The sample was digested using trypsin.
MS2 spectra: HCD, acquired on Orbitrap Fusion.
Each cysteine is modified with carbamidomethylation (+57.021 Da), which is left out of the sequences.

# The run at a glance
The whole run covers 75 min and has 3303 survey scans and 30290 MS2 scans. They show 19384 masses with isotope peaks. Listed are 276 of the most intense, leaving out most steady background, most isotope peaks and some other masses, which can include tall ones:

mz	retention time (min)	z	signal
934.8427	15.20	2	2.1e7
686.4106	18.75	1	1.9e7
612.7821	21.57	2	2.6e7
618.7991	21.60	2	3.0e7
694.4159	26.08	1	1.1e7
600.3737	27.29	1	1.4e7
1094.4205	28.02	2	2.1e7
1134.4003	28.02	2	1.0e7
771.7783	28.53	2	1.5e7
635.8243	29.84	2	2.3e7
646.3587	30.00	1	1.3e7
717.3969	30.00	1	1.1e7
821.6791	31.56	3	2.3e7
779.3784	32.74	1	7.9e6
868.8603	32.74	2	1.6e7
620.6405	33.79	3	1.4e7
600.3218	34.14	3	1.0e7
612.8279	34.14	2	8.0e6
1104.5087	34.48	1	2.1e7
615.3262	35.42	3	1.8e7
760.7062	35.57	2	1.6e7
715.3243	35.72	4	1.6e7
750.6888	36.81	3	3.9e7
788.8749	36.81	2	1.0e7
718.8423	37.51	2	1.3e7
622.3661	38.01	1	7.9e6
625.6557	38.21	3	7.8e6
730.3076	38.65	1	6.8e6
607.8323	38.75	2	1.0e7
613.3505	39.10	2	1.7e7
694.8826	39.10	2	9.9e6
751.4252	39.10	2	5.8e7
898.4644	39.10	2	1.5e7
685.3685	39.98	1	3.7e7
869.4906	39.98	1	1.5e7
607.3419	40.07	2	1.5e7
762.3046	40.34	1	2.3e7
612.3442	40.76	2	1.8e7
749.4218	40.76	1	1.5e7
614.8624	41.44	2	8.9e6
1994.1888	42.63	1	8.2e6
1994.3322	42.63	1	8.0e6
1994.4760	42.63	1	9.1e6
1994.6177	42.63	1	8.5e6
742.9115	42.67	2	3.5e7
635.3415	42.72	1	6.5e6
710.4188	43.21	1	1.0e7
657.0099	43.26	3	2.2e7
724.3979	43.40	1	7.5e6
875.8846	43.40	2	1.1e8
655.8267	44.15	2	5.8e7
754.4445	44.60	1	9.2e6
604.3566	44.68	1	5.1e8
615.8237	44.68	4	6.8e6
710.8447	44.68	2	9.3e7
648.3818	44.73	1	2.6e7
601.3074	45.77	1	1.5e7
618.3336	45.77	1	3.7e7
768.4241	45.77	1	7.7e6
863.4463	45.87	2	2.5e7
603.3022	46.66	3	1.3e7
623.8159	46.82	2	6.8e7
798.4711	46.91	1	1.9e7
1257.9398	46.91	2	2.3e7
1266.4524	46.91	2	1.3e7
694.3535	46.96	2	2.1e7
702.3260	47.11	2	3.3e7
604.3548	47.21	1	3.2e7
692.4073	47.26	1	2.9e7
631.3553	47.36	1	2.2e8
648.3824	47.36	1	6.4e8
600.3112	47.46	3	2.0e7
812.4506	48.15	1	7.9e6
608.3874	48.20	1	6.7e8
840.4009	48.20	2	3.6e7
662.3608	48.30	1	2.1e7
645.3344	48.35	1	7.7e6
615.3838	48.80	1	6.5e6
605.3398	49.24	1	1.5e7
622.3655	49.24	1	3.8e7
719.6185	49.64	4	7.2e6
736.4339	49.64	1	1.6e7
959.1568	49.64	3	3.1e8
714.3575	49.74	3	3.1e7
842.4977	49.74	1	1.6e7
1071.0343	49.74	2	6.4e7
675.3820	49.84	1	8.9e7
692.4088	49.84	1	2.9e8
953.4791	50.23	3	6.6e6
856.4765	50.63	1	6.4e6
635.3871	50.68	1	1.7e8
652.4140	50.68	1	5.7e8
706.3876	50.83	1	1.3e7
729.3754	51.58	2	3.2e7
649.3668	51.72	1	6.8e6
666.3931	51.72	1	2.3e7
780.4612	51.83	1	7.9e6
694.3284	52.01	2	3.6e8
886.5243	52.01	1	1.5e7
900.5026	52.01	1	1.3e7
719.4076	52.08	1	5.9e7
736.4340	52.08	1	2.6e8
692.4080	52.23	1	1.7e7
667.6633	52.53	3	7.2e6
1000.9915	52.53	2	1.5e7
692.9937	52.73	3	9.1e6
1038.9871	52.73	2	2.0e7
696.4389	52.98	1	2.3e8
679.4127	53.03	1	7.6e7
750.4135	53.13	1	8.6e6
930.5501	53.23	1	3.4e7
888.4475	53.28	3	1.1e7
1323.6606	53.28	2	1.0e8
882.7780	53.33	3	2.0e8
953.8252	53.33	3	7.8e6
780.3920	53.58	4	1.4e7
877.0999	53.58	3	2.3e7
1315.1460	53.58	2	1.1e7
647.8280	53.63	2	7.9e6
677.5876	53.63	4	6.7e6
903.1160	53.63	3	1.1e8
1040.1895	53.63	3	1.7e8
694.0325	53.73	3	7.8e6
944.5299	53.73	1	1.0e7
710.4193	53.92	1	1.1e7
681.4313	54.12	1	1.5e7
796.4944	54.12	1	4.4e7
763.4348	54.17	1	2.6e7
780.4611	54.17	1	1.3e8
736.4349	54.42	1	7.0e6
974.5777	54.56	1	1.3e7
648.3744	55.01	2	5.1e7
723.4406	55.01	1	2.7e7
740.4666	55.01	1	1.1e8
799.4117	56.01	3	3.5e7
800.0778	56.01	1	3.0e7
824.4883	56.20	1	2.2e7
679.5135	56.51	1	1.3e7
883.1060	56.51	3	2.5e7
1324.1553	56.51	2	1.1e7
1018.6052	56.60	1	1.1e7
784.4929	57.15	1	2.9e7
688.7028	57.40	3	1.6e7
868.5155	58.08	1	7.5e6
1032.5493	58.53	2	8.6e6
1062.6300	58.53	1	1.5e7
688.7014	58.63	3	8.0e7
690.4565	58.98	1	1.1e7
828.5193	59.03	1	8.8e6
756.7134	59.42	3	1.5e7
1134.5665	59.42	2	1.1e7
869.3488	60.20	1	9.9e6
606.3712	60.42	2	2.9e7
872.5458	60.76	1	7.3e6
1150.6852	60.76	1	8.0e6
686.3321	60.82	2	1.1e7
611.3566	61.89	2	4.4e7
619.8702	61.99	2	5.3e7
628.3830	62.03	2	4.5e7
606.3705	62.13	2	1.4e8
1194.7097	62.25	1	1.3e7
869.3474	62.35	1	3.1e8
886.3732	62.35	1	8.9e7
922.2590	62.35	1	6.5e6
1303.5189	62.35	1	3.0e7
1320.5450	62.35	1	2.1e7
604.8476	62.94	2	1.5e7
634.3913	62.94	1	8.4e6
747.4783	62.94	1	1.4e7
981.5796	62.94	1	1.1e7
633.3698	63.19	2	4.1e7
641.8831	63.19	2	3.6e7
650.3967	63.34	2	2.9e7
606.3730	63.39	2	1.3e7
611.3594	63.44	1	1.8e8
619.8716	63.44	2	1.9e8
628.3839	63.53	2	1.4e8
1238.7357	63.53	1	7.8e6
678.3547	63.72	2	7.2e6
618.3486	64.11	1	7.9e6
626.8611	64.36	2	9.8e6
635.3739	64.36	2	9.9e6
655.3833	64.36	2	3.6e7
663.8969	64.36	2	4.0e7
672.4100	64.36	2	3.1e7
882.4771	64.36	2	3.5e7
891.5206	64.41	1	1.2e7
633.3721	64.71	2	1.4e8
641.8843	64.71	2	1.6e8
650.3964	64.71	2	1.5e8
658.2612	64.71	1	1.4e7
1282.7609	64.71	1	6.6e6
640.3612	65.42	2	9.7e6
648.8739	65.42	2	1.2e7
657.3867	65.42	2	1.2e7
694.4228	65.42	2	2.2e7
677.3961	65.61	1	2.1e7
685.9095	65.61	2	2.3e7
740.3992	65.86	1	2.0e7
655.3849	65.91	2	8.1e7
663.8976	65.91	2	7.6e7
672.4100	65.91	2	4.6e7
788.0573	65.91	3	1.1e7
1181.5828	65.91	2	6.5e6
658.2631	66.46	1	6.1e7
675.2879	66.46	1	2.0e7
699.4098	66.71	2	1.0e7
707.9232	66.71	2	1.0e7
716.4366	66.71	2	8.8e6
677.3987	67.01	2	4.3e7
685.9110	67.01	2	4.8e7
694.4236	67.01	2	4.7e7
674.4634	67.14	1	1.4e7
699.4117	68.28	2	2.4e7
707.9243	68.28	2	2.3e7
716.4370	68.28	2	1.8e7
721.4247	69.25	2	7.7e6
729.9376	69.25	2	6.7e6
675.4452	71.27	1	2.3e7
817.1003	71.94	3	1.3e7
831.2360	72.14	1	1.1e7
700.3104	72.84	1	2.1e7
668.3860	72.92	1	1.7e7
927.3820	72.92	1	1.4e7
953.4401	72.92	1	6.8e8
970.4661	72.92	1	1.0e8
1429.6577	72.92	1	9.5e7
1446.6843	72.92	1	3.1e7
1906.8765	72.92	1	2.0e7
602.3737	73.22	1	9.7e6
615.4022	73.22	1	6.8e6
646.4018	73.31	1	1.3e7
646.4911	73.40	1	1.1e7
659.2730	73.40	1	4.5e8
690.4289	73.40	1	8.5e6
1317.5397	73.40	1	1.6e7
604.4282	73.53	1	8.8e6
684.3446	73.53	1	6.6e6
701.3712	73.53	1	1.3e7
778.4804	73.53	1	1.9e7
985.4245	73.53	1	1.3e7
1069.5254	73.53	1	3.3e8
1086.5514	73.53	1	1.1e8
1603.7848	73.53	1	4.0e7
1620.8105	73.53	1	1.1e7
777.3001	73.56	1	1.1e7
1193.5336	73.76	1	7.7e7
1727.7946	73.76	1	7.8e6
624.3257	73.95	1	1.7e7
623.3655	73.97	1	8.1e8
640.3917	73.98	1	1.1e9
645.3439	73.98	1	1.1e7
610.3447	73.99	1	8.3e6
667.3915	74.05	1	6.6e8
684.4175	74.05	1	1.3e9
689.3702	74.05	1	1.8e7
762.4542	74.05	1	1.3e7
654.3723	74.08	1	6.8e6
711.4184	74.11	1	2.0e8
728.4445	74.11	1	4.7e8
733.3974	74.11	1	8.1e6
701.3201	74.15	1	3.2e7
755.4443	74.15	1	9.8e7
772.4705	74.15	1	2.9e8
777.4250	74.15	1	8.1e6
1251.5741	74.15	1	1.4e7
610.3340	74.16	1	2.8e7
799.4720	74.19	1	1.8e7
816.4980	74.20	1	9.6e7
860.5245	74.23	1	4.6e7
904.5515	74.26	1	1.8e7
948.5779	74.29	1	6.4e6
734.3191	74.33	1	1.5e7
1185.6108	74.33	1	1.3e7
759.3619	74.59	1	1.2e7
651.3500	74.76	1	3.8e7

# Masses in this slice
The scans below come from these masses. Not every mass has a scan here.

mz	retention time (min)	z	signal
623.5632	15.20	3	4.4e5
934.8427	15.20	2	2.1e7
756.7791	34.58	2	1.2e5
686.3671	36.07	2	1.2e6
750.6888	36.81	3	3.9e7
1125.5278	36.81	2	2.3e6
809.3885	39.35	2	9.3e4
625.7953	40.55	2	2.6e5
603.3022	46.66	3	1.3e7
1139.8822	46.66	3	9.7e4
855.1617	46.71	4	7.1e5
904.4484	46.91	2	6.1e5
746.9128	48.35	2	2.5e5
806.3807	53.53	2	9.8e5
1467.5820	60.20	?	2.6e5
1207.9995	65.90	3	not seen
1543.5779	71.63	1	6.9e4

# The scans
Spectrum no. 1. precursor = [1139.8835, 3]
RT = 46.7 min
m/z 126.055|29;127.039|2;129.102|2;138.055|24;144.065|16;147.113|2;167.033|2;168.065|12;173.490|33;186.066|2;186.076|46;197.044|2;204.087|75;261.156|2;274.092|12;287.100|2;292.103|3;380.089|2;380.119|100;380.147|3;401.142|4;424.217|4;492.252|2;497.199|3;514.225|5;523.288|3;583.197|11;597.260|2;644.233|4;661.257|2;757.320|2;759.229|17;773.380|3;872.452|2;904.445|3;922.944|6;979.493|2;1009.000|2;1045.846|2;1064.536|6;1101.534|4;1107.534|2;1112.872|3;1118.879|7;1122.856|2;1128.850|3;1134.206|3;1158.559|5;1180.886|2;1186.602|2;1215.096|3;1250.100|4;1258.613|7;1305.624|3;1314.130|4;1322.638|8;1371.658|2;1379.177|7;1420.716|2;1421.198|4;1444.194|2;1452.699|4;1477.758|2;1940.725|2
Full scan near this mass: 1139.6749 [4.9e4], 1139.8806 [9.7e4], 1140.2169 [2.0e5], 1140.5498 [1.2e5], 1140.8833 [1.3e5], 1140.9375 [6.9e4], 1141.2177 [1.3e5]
Match: DGNNLM[+15.9949]IQSLNADRTSLNEEEGKVSYVYNK
Match confidence: 0.99
Other possibilities: n/a
Labelled peaks: 129.102 (y1-H2O), 147.113 (y1), 261.156 (y2), 287.100 (b3), 401.142 (b4), 424.217 (y3), 497.199 (b5-NH3), 514.225 (b5), 523.288 (y4), 597.260 (b6-CH4SO), 644.233 (b6-NH3), 661.257 (b6), 757.320 (b7-NH3), 773.380 (y6), 872.452 (y7), 1101.534 (y19 2+), 1134.206 (p-NH3 3+), 1158.559 (y20 2+), 1186.602 (y10), 1215.096 (y21 2+), 1250.100 (y22-NH3 2+), 1258.613 (y22 2+), 1314.130 (b24-H2O 2+), 1322.638 (y23 2+), 1379.177 (y24 2+), 1444.194 (y25-NH3 2+), 1452.699 (y25 2+)

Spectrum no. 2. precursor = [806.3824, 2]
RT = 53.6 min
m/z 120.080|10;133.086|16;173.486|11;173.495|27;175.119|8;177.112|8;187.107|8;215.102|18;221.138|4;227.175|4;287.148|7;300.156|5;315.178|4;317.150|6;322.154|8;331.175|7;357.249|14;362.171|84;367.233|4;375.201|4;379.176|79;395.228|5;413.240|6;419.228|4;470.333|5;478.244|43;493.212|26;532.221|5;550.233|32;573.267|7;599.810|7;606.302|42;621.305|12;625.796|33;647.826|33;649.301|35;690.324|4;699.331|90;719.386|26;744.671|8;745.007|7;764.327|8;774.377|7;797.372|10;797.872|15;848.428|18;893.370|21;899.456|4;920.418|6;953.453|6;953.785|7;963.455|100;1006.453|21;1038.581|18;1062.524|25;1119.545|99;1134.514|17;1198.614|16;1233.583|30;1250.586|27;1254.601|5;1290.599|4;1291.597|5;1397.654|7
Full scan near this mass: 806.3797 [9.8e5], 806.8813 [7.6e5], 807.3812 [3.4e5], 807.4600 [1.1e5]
Match: DVFMGVDELQVGM[+15.9949]R
Match confidence: 0.99
Other possibilities: n/a
Labelled peaks: 120.080 (imm. F), 175.119 (y1), 187.107 (a2), 215.102 (b2), 315.178 (y3-CH4SO), 322.154 (y2), 362.171 (b3), 379.176 (y3), 478.244 (y4), 493.212 (b4), 532.221 (b5-H2O), 550.233 (b5), 606.302 (y5), 621.305 (a6), 625.796 (y11 2+), 649.301 (b6), 690.324 (y12-H2O 2+), 699.331 (y12 2+), 719.386 (y6), 764.327 (b7), 774.377 (p-CH4SO 2+), 797.372 (p-H2O 2+), 797.872 (p-NH3 2+), 848.428 (y7), 893.370 (b8), 899.456 (y8-CH4SO), 963.455 (y8), 1006.453 (b9), 1062.524 (y9), 1119.545 (y10), 1134.514 (b10), 1233.583 (b11), 1250.586 (y11), 1290.599 (b12), 1291.597 (b12 13C), 1397.654 (y12)

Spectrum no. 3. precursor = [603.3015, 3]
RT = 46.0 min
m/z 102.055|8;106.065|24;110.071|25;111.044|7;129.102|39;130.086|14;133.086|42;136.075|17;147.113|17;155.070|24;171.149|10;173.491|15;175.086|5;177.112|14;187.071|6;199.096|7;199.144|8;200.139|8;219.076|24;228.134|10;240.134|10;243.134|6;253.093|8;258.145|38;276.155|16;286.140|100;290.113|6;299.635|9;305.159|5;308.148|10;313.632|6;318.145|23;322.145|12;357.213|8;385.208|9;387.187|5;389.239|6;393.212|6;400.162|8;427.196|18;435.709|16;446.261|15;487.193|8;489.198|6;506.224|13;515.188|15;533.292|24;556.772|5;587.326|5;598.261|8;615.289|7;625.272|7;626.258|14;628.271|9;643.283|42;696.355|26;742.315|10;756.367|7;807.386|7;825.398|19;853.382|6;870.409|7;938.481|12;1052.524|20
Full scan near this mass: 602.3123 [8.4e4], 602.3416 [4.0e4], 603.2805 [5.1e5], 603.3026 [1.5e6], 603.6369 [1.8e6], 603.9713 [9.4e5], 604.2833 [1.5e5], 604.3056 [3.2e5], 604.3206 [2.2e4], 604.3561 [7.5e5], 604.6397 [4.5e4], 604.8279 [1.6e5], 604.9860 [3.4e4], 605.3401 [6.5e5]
Match: KDFDHINLEYSGLEK
Match confidence: 0.99
Other possibilities: n/a
Labelled peaks: 102.055 (imm. E), 110.071 (imm. H), 129.102 (y1-H2O), 130.086 (y1-NH3), 136.075 (imm. Y), 147.113 (y1), 200.139 (int(IN-CO)), 228.134 (int(IN)), 243.134 (int(LE)), 253.093 (int(DH)), 258.145 (y2-H2O), 276.155 (y2), 313.632 (b5-NH3 2+), 322.145 (b5 2+), 387.187 (int(SGLE)), 389.239 (y3), 400.162 (int(FDH)), 427.196 (b7-NH3 2+), 435.709 (b7 2+), 446.261 (y4), 489.198 (b4-NH3), 506.224 (b4), 515.188 (int(DFDH)), 533.292 (y5), 556.772 (b9 2+), 615.289 (a5), 625.272 (b5-H2O), 626.258 (b5-NH3), 643.283 (b5), 696.355 (y6), 756.367 (b6), 807.386 (y7-H2O), 825.398 (y7), 853.382 (b7-NH3), 870.409 (b7), 938.481 (y8), 1052.524 (y9)

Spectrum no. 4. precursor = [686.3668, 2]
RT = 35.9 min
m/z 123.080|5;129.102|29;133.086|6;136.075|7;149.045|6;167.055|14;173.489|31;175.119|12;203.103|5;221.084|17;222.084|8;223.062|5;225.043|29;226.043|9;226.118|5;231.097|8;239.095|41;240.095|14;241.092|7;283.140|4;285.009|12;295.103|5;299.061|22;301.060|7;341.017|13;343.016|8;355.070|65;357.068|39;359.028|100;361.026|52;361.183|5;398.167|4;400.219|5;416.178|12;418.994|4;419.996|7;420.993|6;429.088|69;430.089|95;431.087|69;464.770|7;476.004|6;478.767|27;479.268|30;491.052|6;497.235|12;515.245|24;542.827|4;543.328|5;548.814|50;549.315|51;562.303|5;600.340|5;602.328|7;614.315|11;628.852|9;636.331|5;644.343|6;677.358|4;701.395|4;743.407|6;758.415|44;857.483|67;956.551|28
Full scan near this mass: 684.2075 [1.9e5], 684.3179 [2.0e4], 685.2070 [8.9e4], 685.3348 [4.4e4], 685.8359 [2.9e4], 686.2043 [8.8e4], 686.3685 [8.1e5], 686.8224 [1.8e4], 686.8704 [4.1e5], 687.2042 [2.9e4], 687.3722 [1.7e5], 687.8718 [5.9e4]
Match: DGDKVVGVQLADR
Match confidence: 0.99
Other possibilities: n/a
Labelled peaks: 175.119 (y1), 361.183 (y3), 398.167 (b4-H2O), 416.178 (b4), 497.235 (b5-H2O), 515.245 (b5), 542.827 (y10 2+), 543.328 (y10 2+ 13C), 600.340 (y11 2+), 602.328 (y5), 614.315 (b6), 628.852 (y12 2+), 677.358 (p-H2O 2+), 701.395 (y6), 758.415 (y7), 857.483 (y8), 956.551 (y9)

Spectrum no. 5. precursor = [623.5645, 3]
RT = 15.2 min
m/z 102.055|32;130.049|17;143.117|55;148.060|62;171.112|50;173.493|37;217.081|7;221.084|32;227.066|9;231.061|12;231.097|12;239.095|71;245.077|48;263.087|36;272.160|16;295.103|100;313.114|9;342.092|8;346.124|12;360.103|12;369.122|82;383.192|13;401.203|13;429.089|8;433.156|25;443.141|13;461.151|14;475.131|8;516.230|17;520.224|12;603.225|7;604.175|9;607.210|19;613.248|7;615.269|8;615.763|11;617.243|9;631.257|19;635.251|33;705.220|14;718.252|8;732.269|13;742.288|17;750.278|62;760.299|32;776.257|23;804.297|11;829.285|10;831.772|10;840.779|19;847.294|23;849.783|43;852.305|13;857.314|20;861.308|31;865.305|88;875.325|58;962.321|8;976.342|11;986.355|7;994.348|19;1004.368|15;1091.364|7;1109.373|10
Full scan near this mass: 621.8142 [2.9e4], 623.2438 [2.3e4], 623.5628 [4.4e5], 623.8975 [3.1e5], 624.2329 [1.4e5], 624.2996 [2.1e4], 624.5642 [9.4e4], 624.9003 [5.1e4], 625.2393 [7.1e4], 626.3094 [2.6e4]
Match: AVTEDDEDEDDDKEDE
Match confidence: 0.99
Other possibilities: n/a
Labelled peaks: 102.055 (imm. E), 130.049 (y1-H2O), 143.117 (a2), 148.060 (y1), 171.112 (b2), 231.061 (int(DD)), 231.097 (int(TE)), 245.077 (y2-H2O), 263.087 (y2), 272.160 (b3), 342.092 (int(EDD-H2O)), 346.124 (int(TED)), 360.103 (int(EDD)), 383.192 (b4-H2O), 401.203 (b4), 433.156 (y7 2+), 461.151 (int(TEDD)), 475.131 (int(DDED)), 516.230 (b5), 520.224 (y4), 613.248 (b6-H2O), 617.243 (y5-H2O), 631.257 (b6), 635.251 (y5), 732.269 (y6-H2O), 742.288 (b7-H2O), 750.278 (y6), 760.299 (b7), 840.779 (y14-H2O 2+), 847.294 (y7-H2O), 849.783 (y14 2+), 852.305 (b15-H2O 2+), 857.314 (b8-H2O), 861.308 (b15 2+), 865.305 (y7), 875.325 (b8), 976.342 (y8-H2O), 986.355 (b9-H2O), 994.348 (y8), 1004.368 (b9), 1091.364 (y9-H2O), 1109.373 (y9)

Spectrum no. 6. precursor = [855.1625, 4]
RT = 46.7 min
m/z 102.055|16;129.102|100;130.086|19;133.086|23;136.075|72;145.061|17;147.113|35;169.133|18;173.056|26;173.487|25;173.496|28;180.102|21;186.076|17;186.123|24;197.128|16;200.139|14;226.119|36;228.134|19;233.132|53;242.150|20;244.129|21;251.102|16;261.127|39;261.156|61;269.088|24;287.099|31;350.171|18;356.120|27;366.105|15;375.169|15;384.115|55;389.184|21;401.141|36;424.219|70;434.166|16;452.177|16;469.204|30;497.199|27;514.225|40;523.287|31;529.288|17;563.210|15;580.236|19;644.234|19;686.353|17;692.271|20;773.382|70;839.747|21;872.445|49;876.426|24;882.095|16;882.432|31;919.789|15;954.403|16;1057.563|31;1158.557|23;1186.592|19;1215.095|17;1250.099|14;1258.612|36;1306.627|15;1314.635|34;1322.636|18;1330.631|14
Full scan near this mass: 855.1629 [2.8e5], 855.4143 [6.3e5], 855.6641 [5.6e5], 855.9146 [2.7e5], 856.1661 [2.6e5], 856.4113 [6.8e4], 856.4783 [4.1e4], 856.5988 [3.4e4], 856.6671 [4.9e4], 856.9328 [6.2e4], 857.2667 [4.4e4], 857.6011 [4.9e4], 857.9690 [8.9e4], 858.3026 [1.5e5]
The same neutral mass as scan 1, in a different charge state and at about the same time. Recurring here: that scan's y4, y6, y7, y10, y20 2+, y21 2+, y22 2+ and y23 2+.
Match: DGNNLM[+15.9949]IQSLNADRTSLNEEEGKVSYVYNK
Match confidence: 0.99
Other possibilities: n/a
Labelled peaks: 102.055 (imm. E), 129.102 (y1-H2O), 130.086 (y1-NH3), 136.075 (imm. Y), 145.061 (a2), 147.113 (y1), 173.056 (b2), 186.123 (int(GK)), 200.139 (int(NL-CO)), 228.134 (int(NL)), 233.132 (int(LM[+15.9949]-CO)), 242.150 (int(IQ)), 244.129 (y2-NH3), 251.102 (int(SY)), 261.127 (int(LM[+15.9949])), 261.156 (y2), 269.088 (b3-H2O), 287.099 (b3), 350.171 (int(VSY)), 375.169 (int(NLM[+15.9949])), 384.115 (b4-NH3), 389.184 (int(M[+15.9949]IQ)), 401.141 (b4), 424.219 (y3), 497.199 (b5-NH3), 514.225 (b5), 523.287 (y4), 529.288 (y9 2+), 644.234 (b6-NH3), 686.353 (y5), 773.382 (y6), 872.445 (y7), 882.095 (y23 3+), 882.432 (b24 3+), 919.789 (y24 3+), 1057.563 (y9), 1158.557 (y20 2+), 1186.592 (y10), 1215.095 (y21 2+), 1250.099 (y22-NH3 2+), 1258.612 (y22 2+), 1322.636 (y23 2+)

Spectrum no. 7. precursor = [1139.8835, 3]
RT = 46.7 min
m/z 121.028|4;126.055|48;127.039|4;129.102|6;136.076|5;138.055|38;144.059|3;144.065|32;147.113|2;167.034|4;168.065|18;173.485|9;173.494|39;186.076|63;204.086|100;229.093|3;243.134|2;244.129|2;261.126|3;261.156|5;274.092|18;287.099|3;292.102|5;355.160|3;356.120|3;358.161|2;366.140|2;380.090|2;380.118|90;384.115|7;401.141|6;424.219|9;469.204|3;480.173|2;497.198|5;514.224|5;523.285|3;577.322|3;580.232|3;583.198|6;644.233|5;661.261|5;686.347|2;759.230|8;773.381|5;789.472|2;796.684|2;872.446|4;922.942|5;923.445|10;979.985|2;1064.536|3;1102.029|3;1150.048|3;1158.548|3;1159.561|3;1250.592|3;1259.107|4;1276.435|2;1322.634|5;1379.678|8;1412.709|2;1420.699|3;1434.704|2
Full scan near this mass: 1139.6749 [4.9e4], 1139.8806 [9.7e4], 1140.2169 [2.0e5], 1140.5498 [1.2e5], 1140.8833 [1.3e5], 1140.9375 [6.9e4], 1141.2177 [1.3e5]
The same precursor as scan 1 and at about the same time. Shared peaks include scan 1's y1, y2, y3, y4, y6, y7, y20 2+ and y23 2+.
Match: DGNNLM[+15.9949]IQSLNADRTSLNEEEGKVSYVYNK
Match confidence: 0.90
Other possibilities: n/a
Labelled peaks: 129.102 (y1-H2O), 136.076 (imm. Y), 147.113 (y1), 244.129 (y2-NH3), 261.156 (y2), 287.099 (b3), 384.115 (b4-NH3), 401.141 (b4), 424.219 (y3), 497.198 (b5-NH3), 514.224 (b5), 523.285 (y4), 644.233 (b6-NH3), 661.261 (b6), 686.347 (y5), 773.381 (y6), 872.446 (y7), 1150.048 (y20-NH3 2+), 1158.548 (y20 2+), 1322.634 (y23 2+)

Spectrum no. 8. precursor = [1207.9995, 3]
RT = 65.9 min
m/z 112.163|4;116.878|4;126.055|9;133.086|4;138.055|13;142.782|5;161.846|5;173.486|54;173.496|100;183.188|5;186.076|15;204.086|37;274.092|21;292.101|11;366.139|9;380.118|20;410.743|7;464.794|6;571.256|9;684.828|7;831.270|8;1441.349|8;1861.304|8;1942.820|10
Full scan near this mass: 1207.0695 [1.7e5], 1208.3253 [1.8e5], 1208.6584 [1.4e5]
Match: not identified

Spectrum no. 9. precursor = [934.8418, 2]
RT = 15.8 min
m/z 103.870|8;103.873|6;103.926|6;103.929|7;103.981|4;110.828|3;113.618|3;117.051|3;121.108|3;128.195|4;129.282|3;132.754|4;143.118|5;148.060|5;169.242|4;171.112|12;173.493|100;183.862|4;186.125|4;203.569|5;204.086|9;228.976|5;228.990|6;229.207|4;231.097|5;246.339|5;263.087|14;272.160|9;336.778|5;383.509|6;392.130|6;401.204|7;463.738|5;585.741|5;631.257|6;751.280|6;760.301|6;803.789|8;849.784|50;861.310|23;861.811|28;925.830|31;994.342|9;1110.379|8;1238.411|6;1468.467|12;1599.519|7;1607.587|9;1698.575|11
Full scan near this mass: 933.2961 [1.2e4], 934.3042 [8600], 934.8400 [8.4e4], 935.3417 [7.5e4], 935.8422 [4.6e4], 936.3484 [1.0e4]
The same neutral mass as scan 5, in a different charge state. Recurring here: scan 5's b4, b6, b7, b15 2+, y1, y2, y8 and y14 2+.
Match: AVTEDDEDEDDDKEDE
Match confidence: 0.99
Other possibilities: n/a
Labelled peaks: 143.118 (a2), 148.060 (y1), 171.112 (b2), 231.097 (int(TE)), 263.087 (y2), 272.160 (b3), 392.130 (y3), 401.204 (b4), 631.257 (b6), 760.301 (b7), 803.789 (b14 2+), 849.784 (y14 2+), 861.310 (b15 2+), 861.811 (b15 2+ 13C), 925.830 (p-H2O 2+), 994.342 (y8), 1238.411 (y10), 1468.467 (y12), 1698.575 (y14)

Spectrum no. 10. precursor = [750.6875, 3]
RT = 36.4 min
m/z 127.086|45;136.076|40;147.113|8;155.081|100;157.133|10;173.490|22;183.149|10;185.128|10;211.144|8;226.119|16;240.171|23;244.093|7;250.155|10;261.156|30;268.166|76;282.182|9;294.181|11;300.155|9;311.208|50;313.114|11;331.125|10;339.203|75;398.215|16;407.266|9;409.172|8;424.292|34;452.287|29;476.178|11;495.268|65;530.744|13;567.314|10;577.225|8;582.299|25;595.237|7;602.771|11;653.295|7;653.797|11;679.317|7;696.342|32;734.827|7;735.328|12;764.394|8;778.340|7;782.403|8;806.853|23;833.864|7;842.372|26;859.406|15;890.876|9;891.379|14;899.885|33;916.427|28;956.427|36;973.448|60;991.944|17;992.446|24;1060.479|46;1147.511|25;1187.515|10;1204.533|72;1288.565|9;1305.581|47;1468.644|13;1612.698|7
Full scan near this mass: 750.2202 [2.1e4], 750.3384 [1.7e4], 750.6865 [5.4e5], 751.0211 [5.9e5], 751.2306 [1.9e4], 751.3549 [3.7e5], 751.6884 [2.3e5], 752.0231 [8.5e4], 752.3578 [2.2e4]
Match: GPLAIDAGSYTGSSGGYNSPHNK
Match confidence: 0.99
Other possibilities: n/a
Labelled peaks: 127.086 (a2), 136.076 (imm. Y), 147.113 (y1), 155.081 (b2), 157.133 (int(LA-CO)), 183.149 (int(PL-CO)), 185.128 (int(LA)), 211.144 (int(PL)), 240.171 (a3), 244.093 (int(DAG)), 250.155 (b3-H2O), 261.156 (y2), 268.166 (b3), 282.182 (int(PLA)), 300.155 (int(AID)), 311.208 (a4), 331.125 (int(DAGS)), 339.203 (b4), 398.215 (y3), 409.172 (int(GSYT)), 424.292 (a5), 452.287 (b5), 495.268 (y4), 530.744 (y10 2+), 567.314 (b6), 582.299 (y5), 602.771 (y12 2+), 653.295 (y13 2+), 653.797 (y13 2+ 13C), 679.317 (y6-NH3), 696.342 (y6), 734.827 (y14 2+), 735.328 (y14 2+ 13C), 764.394 (b9-H2O), 778.340 (y15 2+), 782.403 (b9), 806.853 (y16 2+), 833.864 (y17-NH3 2+), 842.372 (y17 2+), 859.406 (y7), 890.876 (y18-H2O 2+), 891.379 (y18-NH3 2+), 899.885 (y18 2+), 916.427 (y8), 956.427 (y19 2+), 973.448 (y9), 991.944 (y20 2+), 992.446 (y20 2+ 13C), 1060.479 (y10), 1147.511 (y11), 1187.515 (y12-NH3), 1204.533 (y12), 1288.565 (y13-NH3), 1305.581 (y13), 1468.644 (y14), 1612.698 (y16)

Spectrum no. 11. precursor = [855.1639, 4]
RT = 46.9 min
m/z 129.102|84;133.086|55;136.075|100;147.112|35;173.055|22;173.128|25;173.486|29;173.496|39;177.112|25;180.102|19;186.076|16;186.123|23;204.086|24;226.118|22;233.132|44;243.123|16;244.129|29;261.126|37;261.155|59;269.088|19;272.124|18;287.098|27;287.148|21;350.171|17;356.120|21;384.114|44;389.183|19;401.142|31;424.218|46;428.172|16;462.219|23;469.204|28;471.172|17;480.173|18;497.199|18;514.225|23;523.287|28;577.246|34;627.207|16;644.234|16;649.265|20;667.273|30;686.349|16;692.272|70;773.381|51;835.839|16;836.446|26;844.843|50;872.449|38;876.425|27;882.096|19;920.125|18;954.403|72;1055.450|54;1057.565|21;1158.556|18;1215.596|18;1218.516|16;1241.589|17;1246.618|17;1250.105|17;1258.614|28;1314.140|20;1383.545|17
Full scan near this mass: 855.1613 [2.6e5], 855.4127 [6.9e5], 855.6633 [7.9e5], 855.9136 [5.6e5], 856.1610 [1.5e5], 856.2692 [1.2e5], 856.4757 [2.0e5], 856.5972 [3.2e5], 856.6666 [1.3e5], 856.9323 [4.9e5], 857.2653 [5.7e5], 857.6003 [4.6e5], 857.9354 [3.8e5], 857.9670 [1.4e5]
Same neutral mass as scan 1, in a different charge state and at about the same time. The peaks in common include that scan's y1, y2, y3, y4, y6, y7, y20 2+ and y22 2+.
Match: DGNNLM[+15.9949]IQSLNADRTSLNEEEGKVSYVYNK
Match confidence: 0.99
Other possibilities: n/a
Labelled peaks: 129.102 (y1-H2O), 136.075 (imm. Y), 147.112 (y1), 173.055 (b2), 244.129 (y2-NH3), 261.155 (y2), 269.088 (b3-H2O), 287.098 (b3), 350.171 (int(VSY)), 384.114 (b4-NH3), 389.183 (int(M[+15.9949]IQ)), 401.142 (b4), 424.218 (y3), 497.199 (b5-NH3), 514.225 (b5), 523.287 (y4), 644.234 (b6-NH3), 686.349 (y5), 773.381 (y6), 872.449 (y7), 882.096 (y23 3+), 1057.565 (y9), 1158.556 (y20 2+), 1250.105 (y22-NH3 2+), 1258.614 (y22 2+)

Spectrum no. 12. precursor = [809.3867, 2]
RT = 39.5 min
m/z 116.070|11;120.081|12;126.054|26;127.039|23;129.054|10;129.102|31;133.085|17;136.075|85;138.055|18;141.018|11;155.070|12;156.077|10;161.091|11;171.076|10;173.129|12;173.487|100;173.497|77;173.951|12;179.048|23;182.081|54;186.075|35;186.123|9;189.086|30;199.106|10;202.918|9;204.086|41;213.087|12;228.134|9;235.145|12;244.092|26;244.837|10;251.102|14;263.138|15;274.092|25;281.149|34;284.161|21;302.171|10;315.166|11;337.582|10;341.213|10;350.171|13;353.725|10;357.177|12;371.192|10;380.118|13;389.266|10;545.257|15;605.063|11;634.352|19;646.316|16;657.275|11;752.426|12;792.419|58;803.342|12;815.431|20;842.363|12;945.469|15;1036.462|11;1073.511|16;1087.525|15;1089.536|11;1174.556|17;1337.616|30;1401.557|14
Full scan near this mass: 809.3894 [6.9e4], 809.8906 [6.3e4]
Match: TSLNEEEGKVSYVY
Match confidence: 0.99
Other possibilities: n/a
Labelled peaks: 136.075 (imm. Y), 161.091 (a2), 171.076 (b2-H2O), 182.081 (y1), 189.086 (b2), 263.138 (y2-H2O), 281.149 (y2), 284.161 (b3-H2O), 302.171 (b3), 315.166 (int(SLN)), 350.171 (int(VSY)), 357.177 (int(LNE)), 545.257 (b5), 657.275 (b6-NH3), 803.342 (b7), 815.431 (y7), 1073.511 (y9), 1087.525 (b10), 1174.556 (b11), 1337.616 (b12)

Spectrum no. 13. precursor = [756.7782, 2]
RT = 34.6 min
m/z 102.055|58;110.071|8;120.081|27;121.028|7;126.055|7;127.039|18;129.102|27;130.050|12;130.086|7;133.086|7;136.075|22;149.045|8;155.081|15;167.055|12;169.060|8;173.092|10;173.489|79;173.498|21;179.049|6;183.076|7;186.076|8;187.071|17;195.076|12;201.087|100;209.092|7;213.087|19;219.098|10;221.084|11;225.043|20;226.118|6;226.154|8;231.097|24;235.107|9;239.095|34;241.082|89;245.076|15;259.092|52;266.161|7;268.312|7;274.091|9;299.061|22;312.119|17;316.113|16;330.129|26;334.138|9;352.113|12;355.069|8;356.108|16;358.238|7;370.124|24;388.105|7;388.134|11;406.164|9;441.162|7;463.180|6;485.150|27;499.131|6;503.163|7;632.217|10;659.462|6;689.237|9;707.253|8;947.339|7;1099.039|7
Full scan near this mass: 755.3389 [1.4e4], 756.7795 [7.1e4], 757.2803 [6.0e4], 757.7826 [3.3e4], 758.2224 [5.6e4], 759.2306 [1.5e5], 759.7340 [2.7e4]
Match: unidentified

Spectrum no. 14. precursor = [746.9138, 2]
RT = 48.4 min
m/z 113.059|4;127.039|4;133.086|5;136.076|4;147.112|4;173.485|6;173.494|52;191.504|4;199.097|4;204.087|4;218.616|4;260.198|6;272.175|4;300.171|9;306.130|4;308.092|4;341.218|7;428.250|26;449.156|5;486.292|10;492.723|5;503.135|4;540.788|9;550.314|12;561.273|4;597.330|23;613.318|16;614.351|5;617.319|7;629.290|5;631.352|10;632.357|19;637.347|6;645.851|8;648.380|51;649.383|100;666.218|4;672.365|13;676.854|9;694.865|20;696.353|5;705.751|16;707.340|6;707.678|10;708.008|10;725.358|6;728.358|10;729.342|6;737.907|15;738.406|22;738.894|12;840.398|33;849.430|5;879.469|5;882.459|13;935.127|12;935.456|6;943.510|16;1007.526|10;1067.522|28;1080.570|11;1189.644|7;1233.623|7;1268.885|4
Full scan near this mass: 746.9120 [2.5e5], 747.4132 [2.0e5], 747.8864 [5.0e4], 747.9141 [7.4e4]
Match: WLLHSIEQPEIK
Match confidence: 0.99
Other possibilities: n/a
Labelled peaks: 147.112 (y1), 260.198 (y2), 272.175 (a2), 300.171 (b2), 486.292 (y4), 540.788 (y9 2+), 550.314 (b4), 597.330 (y10 2+), 614.351 (y5), 617.319 (b10 2+), 637.347 (b5), 737.907 (p-H2O 2+), 738.406 (p-H2O 2+ 13C), 879.469 (b7), 943.510 (y8), 1007.526 (b8), 1080.570 (y9), 1233.623 (b10)

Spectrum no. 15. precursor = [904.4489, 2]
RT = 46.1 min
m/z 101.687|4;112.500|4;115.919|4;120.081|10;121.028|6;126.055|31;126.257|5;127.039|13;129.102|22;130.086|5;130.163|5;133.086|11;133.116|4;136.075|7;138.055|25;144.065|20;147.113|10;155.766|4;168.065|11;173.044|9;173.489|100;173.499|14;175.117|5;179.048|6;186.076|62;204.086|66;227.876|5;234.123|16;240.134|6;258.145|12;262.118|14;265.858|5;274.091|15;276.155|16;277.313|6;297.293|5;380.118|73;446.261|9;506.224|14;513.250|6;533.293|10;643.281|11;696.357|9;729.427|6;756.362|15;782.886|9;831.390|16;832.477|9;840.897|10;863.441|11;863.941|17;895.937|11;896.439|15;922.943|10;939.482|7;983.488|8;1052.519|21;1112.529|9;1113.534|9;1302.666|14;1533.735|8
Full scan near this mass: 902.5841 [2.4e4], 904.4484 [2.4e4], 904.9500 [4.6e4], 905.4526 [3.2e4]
Same neutral mass as scan 3, at another charge and at about the same time. The peaks in common include that scan's b5, b6, y1, y2, y4, y5, y6 and y9.
Match: KDFDHINLEYSGLEK
Match confidence: 0.99
Other possibilities: n/a
Labelled peaks: 120.081 (imm. F), 129.102 (y1-H2O), 130.086 (y1-NH3), 136.075 (imm. Y), 147.113 (y1), 258.145 (y2-H2O), 276.155 (y2), 446.261 (y4), 506.224 (b4), 533.293 (y5), 643.281 (b5), 696.357 (y6), 756.362 (b6), 782.886 (y13 2+), 831.390 (b14 2+), 895.937 (p-NH3 2+), 896.439 (p-NH3 2+ 13C), 983.488 (b8), 1052.519 (y9), 1112.529 (b9), 1113.534 (b9 13C), 1302.666 (y11)

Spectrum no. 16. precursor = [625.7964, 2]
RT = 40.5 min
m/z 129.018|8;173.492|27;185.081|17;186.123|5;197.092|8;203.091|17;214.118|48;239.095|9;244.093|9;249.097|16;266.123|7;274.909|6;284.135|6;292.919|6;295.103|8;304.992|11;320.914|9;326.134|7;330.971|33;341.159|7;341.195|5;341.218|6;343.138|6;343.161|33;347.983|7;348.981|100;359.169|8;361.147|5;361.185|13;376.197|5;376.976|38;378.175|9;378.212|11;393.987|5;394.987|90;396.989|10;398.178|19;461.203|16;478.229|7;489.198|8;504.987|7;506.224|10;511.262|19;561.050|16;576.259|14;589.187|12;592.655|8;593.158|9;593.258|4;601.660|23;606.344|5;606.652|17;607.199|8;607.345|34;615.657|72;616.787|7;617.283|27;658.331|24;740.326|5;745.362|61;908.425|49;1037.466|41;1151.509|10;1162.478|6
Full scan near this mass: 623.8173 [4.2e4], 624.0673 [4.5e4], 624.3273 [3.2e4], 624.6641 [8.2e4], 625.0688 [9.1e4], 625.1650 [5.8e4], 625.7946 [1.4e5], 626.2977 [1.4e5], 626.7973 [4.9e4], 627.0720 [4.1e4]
Match: VNEYSFLNHQ
Match confidence: 0.99
Other possibilities: n/a
Labelled peaks: 186.123 (a2), 197.092 (b2-NH3), 214.118 (b2), 266.123 (y2-H2O), 284.135 (y2), 326.134 (b3-NH3), 343.161 (b3), 398.178 (y3), 478.229 (a4), 489.198 (b4-NH3), 506.224 (b4), 511.262 (y4), 576.259 (y9 2+), 593.258 (b5), 616.787 (p-H2O 2+), 617.283 (p-NH3 2+), 658.331 (y5), 740.326 (b6), 745.362 (y6), 908.425 (y7), 1037.466 (y8), 1151.509 (y9)

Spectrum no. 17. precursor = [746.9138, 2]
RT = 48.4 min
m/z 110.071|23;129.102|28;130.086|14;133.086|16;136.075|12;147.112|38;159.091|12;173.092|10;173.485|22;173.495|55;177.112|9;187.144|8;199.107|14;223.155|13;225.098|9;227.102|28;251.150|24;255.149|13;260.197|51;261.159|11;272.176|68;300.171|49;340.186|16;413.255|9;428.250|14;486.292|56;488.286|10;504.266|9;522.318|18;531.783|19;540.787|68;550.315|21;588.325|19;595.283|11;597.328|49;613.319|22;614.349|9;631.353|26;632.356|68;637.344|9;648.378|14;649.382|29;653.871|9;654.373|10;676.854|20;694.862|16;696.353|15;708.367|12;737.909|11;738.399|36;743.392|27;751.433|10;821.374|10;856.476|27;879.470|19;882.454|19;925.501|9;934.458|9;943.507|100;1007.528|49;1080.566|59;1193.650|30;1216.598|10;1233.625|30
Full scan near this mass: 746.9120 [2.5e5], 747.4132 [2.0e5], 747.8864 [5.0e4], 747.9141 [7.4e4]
The same precursor as scan 14 and at about the same time. Shared peaks include that scan's y1, y2, y4, y5, y8, y9, y9 2+ and y10 2+.
Match: WLLHSIEQPEIK
Match confidence: 0.99
Other possibilities: n/a
Labelled peaks: 110.071 (imm. H), 129.102 (y1-H2O), 130.086 (y1-NH3), 147.112 (y1), 159.091 (imm. W), 199.107 (int(PE-CO)), 223.155 (int(LH-CO)), 225.098 (int(HS)), 227.102 (int(PE)), 251.150 (int(LH)), 260.197 (y2), 272.176 (a2), 300.171 (b2), 340.186 (int(PEI)), 413.255 (b3), 486.292 (y4), 504.266 (b8 2+), 522.318 (a4), 531.783 (y9-H2O 2+), 540.787 (y9 2+), 550.315 (b4), 588.325 (y10-H2O 2+), 597.328 (y10 2+), 614.349 (y5), 637.344 (b5), 653.871 (y11 2+), 654.373 (y11 2+ 13C), 737.909 (p-H2O 2+), 738.399 (p-NH3 2+), 743.392 (y6), 856.476 (y7), 879.470 (b7), 925.501 (y8-H2O), 943.507 (y8), 1007.528 (b8), 1080.566 (y9), 1193.650 (y10), 1216.598 (b10-NH3), 1233.625 (b10)

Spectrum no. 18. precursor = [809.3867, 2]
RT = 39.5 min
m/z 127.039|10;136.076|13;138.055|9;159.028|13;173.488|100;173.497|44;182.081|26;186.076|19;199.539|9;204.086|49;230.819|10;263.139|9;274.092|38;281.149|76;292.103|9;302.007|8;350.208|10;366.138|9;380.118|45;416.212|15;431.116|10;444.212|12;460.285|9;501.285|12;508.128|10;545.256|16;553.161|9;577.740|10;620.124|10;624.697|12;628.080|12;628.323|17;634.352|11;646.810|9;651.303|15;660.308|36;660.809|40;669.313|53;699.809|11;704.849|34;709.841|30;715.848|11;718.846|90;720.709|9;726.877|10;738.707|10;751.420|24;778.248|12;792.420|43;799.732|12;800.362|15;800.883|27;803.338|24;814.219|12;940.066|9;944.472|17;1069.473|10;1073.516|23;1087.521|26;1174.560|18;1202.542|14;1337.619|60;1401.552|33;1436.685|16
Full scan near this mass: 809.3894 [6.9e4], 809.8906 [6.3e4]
The same precursor as scan 12 and at about the same time. The peaks in common include scan 12's b5, b7, b10, b11, b12, y1, y2 and y9.
Match: TSLNEEEGKVSYVY
Match confidence: 0.99
Other possibilities: n/a
Labelled peaks: 136.076 (imm. Y), 182.081 (y1), 263.139 (y2-H2O), 281.149 (y2), 416.212 (b4), 444.212 (y3), 545.256 (b5), 660.308 (b12-H2O 2+), 660.809 (b12-H2O 2+ 13C), 669.313 (b12 2+), 709.841 (b13-H2O 2+), 718.846 (b13 2+), 803.338 (b7), 944.472 (y8), 1073.516 (y9), 1087.521 (b10), 1174.560 (b11), 1337.619 (b12), 1436.685 (b13)

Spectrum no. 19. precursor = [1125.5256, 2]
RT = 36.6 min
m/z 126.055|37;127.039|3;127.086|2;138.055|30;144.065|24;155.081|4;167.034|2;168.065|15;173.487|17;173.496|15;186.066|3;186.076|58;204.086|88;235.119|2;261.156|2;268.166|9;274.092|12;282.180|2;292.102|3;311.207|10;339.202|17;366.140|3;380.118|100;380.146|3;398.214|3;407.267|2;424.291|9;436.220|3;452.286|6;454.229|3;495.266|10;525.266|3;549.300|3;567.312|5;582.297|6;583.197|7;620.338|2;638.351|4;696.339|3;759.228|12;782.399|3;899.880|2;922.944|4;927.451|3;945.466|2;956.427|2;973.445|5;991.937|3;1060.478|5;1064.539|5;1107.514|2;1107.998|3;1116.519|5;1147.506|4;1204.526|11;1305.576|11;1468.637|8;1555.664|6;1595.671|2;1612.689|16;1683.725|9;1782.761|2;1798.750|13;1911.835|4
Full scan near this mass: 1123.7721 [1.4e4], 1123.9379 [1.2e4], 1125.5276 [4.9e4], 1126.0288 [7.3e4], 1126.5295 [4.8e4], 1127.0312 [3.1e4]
The same neutral mass as scan 10, at another charge and at about the same time. Shared peaks include scan 10's y11, y12, y13, y14, y16, y18 2+, y19 2+ and y20 2+.
Match: GPLAIDAGSYTGSSGGYNSPHNK
Match confidence: 0.99
Other possibilities: n/a
Labelled peaks: 127.086 (a2), 155.081 (b2), 261.156 (y2), 268.166 (b3), 282.180 (int(PLA)), 311.207 (a4), 339.202 (b4), 398.214 (y3), 424.291 (a5), 452.286 (b5), 495.266 (y4), 549.300 (b6-H2O), 567.312 (b6), 582.297 (y5), 620.338 (b7-H2O), 638.351 (b7), 696.339 (y6), 782.399 (b9), 899.880 (y18 2+), 927.451 (b10-H2O), 945.466 (b10), 956.427 (y19 2+), 973.445 (y9), 991.937 (y20 2+), 1060.478 (y10), 1116.519 (p-H2O 2+), 1147.506 (y11), 1204.526 (y12), 1305.576 (y13), 1468.637 (y14), 1555.664 (y15), 1595.671 (y16-NH3), 1612.689 (y16), 1683.725 (y17), 1798.750 (y18), 1911.835 (y19)

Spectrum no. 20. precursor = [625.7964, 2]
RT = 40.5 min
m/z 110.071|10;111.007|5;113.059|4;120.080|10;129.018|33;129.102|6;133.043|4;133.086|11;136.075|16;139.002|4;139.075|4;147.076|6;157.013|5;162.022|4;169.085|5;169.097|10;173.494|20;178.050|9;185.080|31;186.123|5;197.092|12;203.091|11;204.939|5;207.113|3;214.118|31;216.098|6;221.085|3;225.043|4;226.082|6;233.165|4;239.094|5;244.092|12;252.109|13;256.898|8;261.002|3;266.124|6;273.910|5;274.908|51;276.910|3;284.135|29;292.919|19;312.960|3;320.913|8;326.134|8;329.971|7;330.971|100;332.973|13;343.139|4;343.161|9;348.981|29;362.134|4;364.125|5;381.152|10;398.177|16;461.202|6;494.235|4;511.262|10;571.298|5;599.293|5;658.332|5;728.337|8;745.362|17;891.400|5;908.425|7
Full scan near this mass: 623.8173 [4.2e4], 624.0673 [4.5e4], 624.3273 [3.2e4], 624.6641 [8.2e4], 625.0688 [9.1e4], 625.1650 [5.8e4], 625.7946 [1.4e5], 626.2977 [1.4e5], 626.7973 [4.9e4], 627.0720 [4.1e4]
Same precursor as scan 16 and at about the same time. Shared peaks include scan 16's b2, b3, y2, y3, y4, y5, y6 and y7.
Match: VNEYSFLNHQ
Match confidence: 0.99
Other possibilities: n/a
Labelled peaks: 110.071 (imm. H), 120.080 (imm. F), 136.075 (imm. Y), 147.076 (y1), 186.123 (a2), 197.092 (b2-NH3), 214.118 (b2), 266.124 (y2-H2O), 284.135 (y2), 326.134 (b3-NH3), 343.161 (b3), 381.152 (y3-NH3), 398.177 (y3), 494.235 (y4-NH3), 511.262 (y4), 658.332 (y5), 728.337 (y6-NH3), 745.362 (y6), 891.400 (y7-NH3), 908.425 (y7)

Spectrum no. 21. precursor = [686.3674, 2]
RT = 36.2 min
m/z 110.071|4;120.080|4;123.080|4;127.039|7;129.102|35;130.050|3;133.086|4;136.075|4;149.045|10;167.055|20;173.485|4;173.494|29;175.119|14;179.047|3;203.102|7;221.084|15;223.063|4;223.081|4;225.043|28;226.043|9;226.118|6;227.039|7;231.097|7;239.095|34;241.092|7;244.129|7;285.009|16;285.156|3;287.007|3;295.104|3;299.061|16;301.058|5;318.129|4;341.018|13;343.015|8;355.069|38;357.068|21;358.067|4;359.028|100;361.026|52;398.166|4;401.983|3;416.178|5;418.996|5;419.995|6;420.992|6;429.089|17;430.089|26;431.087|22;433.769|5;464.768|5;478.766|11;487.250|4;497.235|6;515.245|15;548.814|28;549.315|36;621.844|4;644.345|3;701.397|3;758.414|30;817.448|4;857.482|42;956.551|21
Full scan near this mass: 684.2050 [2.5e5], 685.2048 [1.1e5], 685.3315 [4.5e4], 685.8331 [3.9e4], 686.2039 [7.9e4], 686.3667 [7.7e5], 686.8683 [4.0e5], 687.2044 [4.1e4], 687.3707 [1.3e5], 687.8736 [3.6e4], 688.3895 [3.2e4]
Same precursor as scan 4 and at about the same time. Recurring here: scan 4's b4, b5, y1, y6, y7, y8 and y9.
Match: DGDKVVGVQLADR
Match confidence: 0.90
Other possibilities: n/a
Labelled peaks: 175.119 (y1), 398.166 (b4-H2O), 416.178 (b4), 487.250 (a5), 497.235 (b5-H2O), 515.245 (b5), 701.397 (y6), 758.414 (y7), 857.482 (y8), 956.551 (y9)

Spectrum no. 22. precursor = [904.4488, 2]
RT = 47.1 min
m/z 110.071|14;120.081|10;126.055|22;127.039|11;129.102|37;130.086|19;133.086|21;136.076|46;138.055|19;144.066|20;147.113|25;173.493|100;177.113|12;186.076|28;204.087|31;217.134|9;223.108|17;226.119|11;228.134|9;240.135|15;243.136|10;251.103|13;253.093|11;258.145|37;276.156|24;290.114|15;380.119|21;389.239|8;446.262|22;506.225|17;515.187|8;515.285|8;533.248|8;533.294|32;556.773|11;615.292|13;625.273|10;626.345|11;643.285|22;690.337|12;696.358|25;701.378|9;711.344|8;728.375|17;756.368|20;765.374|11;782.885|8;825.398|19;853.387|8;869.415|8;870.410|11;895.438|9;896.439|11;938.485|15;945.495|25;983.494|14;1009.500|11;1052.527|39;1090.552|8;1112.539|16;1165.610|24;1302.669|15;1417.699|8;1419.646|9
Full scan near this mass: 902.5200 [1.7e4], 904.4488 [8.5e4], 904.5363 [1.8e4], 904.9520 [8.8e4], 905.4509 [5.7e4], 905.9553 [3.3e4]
Same precursor as scan 15. Recurring here: that scan's y1, y2, y4, y5, y6, y9, y11 and y13 2+.
Match: KDFDHINLEYSGLEK
Match confidence: 0.99
Other possibilities: n/a
Labelled peaks: 110.071 (imm. H), 120.081 (imm. F), 129.102 (y1-H2O), 130.086 (y1-NH3), 136.076 (imm. Y), 147.113 (y1), 223.108 (int(YS-CO)), 226.119 (b2-H2O), 228.134 (int(IN)), 243.136 (int(LE)), 251.103 (int(YS)), 253.093 (int(DH)), 258.145 (y2-H2O), 276.156 (y2), 389.239 (y3), 446.262 (y4), 506.225 (b4), 515.187 (int(DFDH)), 515.285 (y5-H2O), 533.294 (y5), 556.773 (b9 2+), 615.292 (a5), 625.273 (b5-H2O), 643.285 (b5), 696.358 (y6), 728.375 (a6), 756.368 (b6), 782.885 (y13 2+), 825.398 (y7), 853.387 (b7-NH3), 870.410 (b7), 895.438 (p-H2O 2+), 938.485 (y8), 983.494 (b8), 1052.527 (y9), 1112.539 (b9), 1165.610 (y10), 1302.669 (y11), 1417.699 (y12), 1419.646 (b12)

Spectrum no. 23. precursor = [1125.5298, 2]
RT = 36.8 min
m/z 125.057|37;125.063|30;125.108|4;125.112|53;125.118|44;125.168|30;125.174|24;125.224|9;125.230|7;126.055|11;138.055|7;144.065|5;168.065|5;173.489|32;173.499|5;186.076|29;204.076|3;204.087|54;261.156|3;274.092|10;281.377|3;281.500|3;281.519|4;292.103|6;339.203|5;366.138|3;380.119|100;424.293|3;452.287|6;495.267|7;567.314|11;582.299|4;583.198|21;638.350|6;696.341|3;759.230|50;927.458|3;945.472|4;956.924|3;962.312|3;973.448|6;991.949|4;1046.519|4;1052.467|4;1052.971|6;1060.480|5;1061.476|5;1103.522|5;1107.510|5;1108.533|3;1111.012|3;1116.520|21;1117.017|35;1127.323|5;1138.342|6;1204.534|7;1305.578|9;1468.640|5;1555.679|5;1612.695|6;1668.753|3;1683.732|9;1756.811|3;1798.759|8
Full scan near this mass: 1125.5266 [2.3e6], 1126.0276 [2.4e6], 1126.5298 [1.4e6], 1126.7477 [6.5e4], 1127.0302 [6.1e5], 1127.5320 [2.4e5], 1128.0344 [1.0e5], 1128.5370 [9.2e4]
Same neutral mass as scan 10, at another charge and at about the same time. Shared peaks include scan 10's y6, y9, y10, y12, y13, y14, y16 and y20 2+.
Match: GPLAIDAGSYTGSSGGYNSPHNK
Match confidence: 0.98
Other possibilities: n/a
Labelled peaks: 261.156 (y2), 339.203 (b4), 424.293 (a5), 452.287 (b5), 495.267 (y4), 567.314 (b6), 582.299 (y5), 638.350 (b7), 696.341 (y6), 927.458 (b10-H2O), 945.472 (b10), 973.448 (y9), 991.949 (y20 2+), 1046.519 (b11), 1052.467 (b22 2+), 1052.971 (b22 2+ 13C), 1060.480 (y10), 1061.476 (y10 13C), 1116.520 (p-H2O 2+), 1117.017 (p-NH3 2+), 1204.534 (y12), 1305.578 (y13), 1468.640 (y14), 1555.679 (y15), 1612.695 (y16), 1668.753 (b18), 1683.732 (y17), 1798.759 (y18)

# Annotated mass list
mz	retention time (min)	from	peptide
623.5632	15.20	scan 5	AVTEDDEDEDDDKEDE
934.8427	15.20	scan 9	AVTEDDEDEDDDKEDE
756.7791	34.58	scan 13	unknown
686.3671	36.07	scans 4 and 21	DGDKVVGVQLADR
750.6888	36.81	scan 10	GPLAIDAGSYTGSSGGYNSPHNK
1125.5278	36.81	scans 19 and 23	GPLAIDAGSYTGSSGGYNSPHNK
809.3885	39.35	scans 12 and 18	TSLNEEEGKVSYVY
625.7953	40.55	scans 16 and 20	VNEYSFLNHQ
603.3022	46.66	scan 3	KDFDHINLEYSGLEK
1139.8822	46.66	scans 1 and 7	DGNNLM[+15.9949]IQSLNADRTSLNEEEGKVSYVYNK
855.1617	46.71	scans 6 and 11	DGNNLM[+15.9949]IQSLNADRTSLNEEEGKVSYVYNK
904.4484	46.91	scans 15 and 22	KDFDHINLEYSGLEK
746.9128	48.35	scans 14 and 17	WLLHSIEQPEIK
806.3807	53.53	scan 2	DVFMGVDELQVGM[+15.9949]R
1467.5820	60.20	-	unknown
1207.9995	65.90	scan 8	unknown
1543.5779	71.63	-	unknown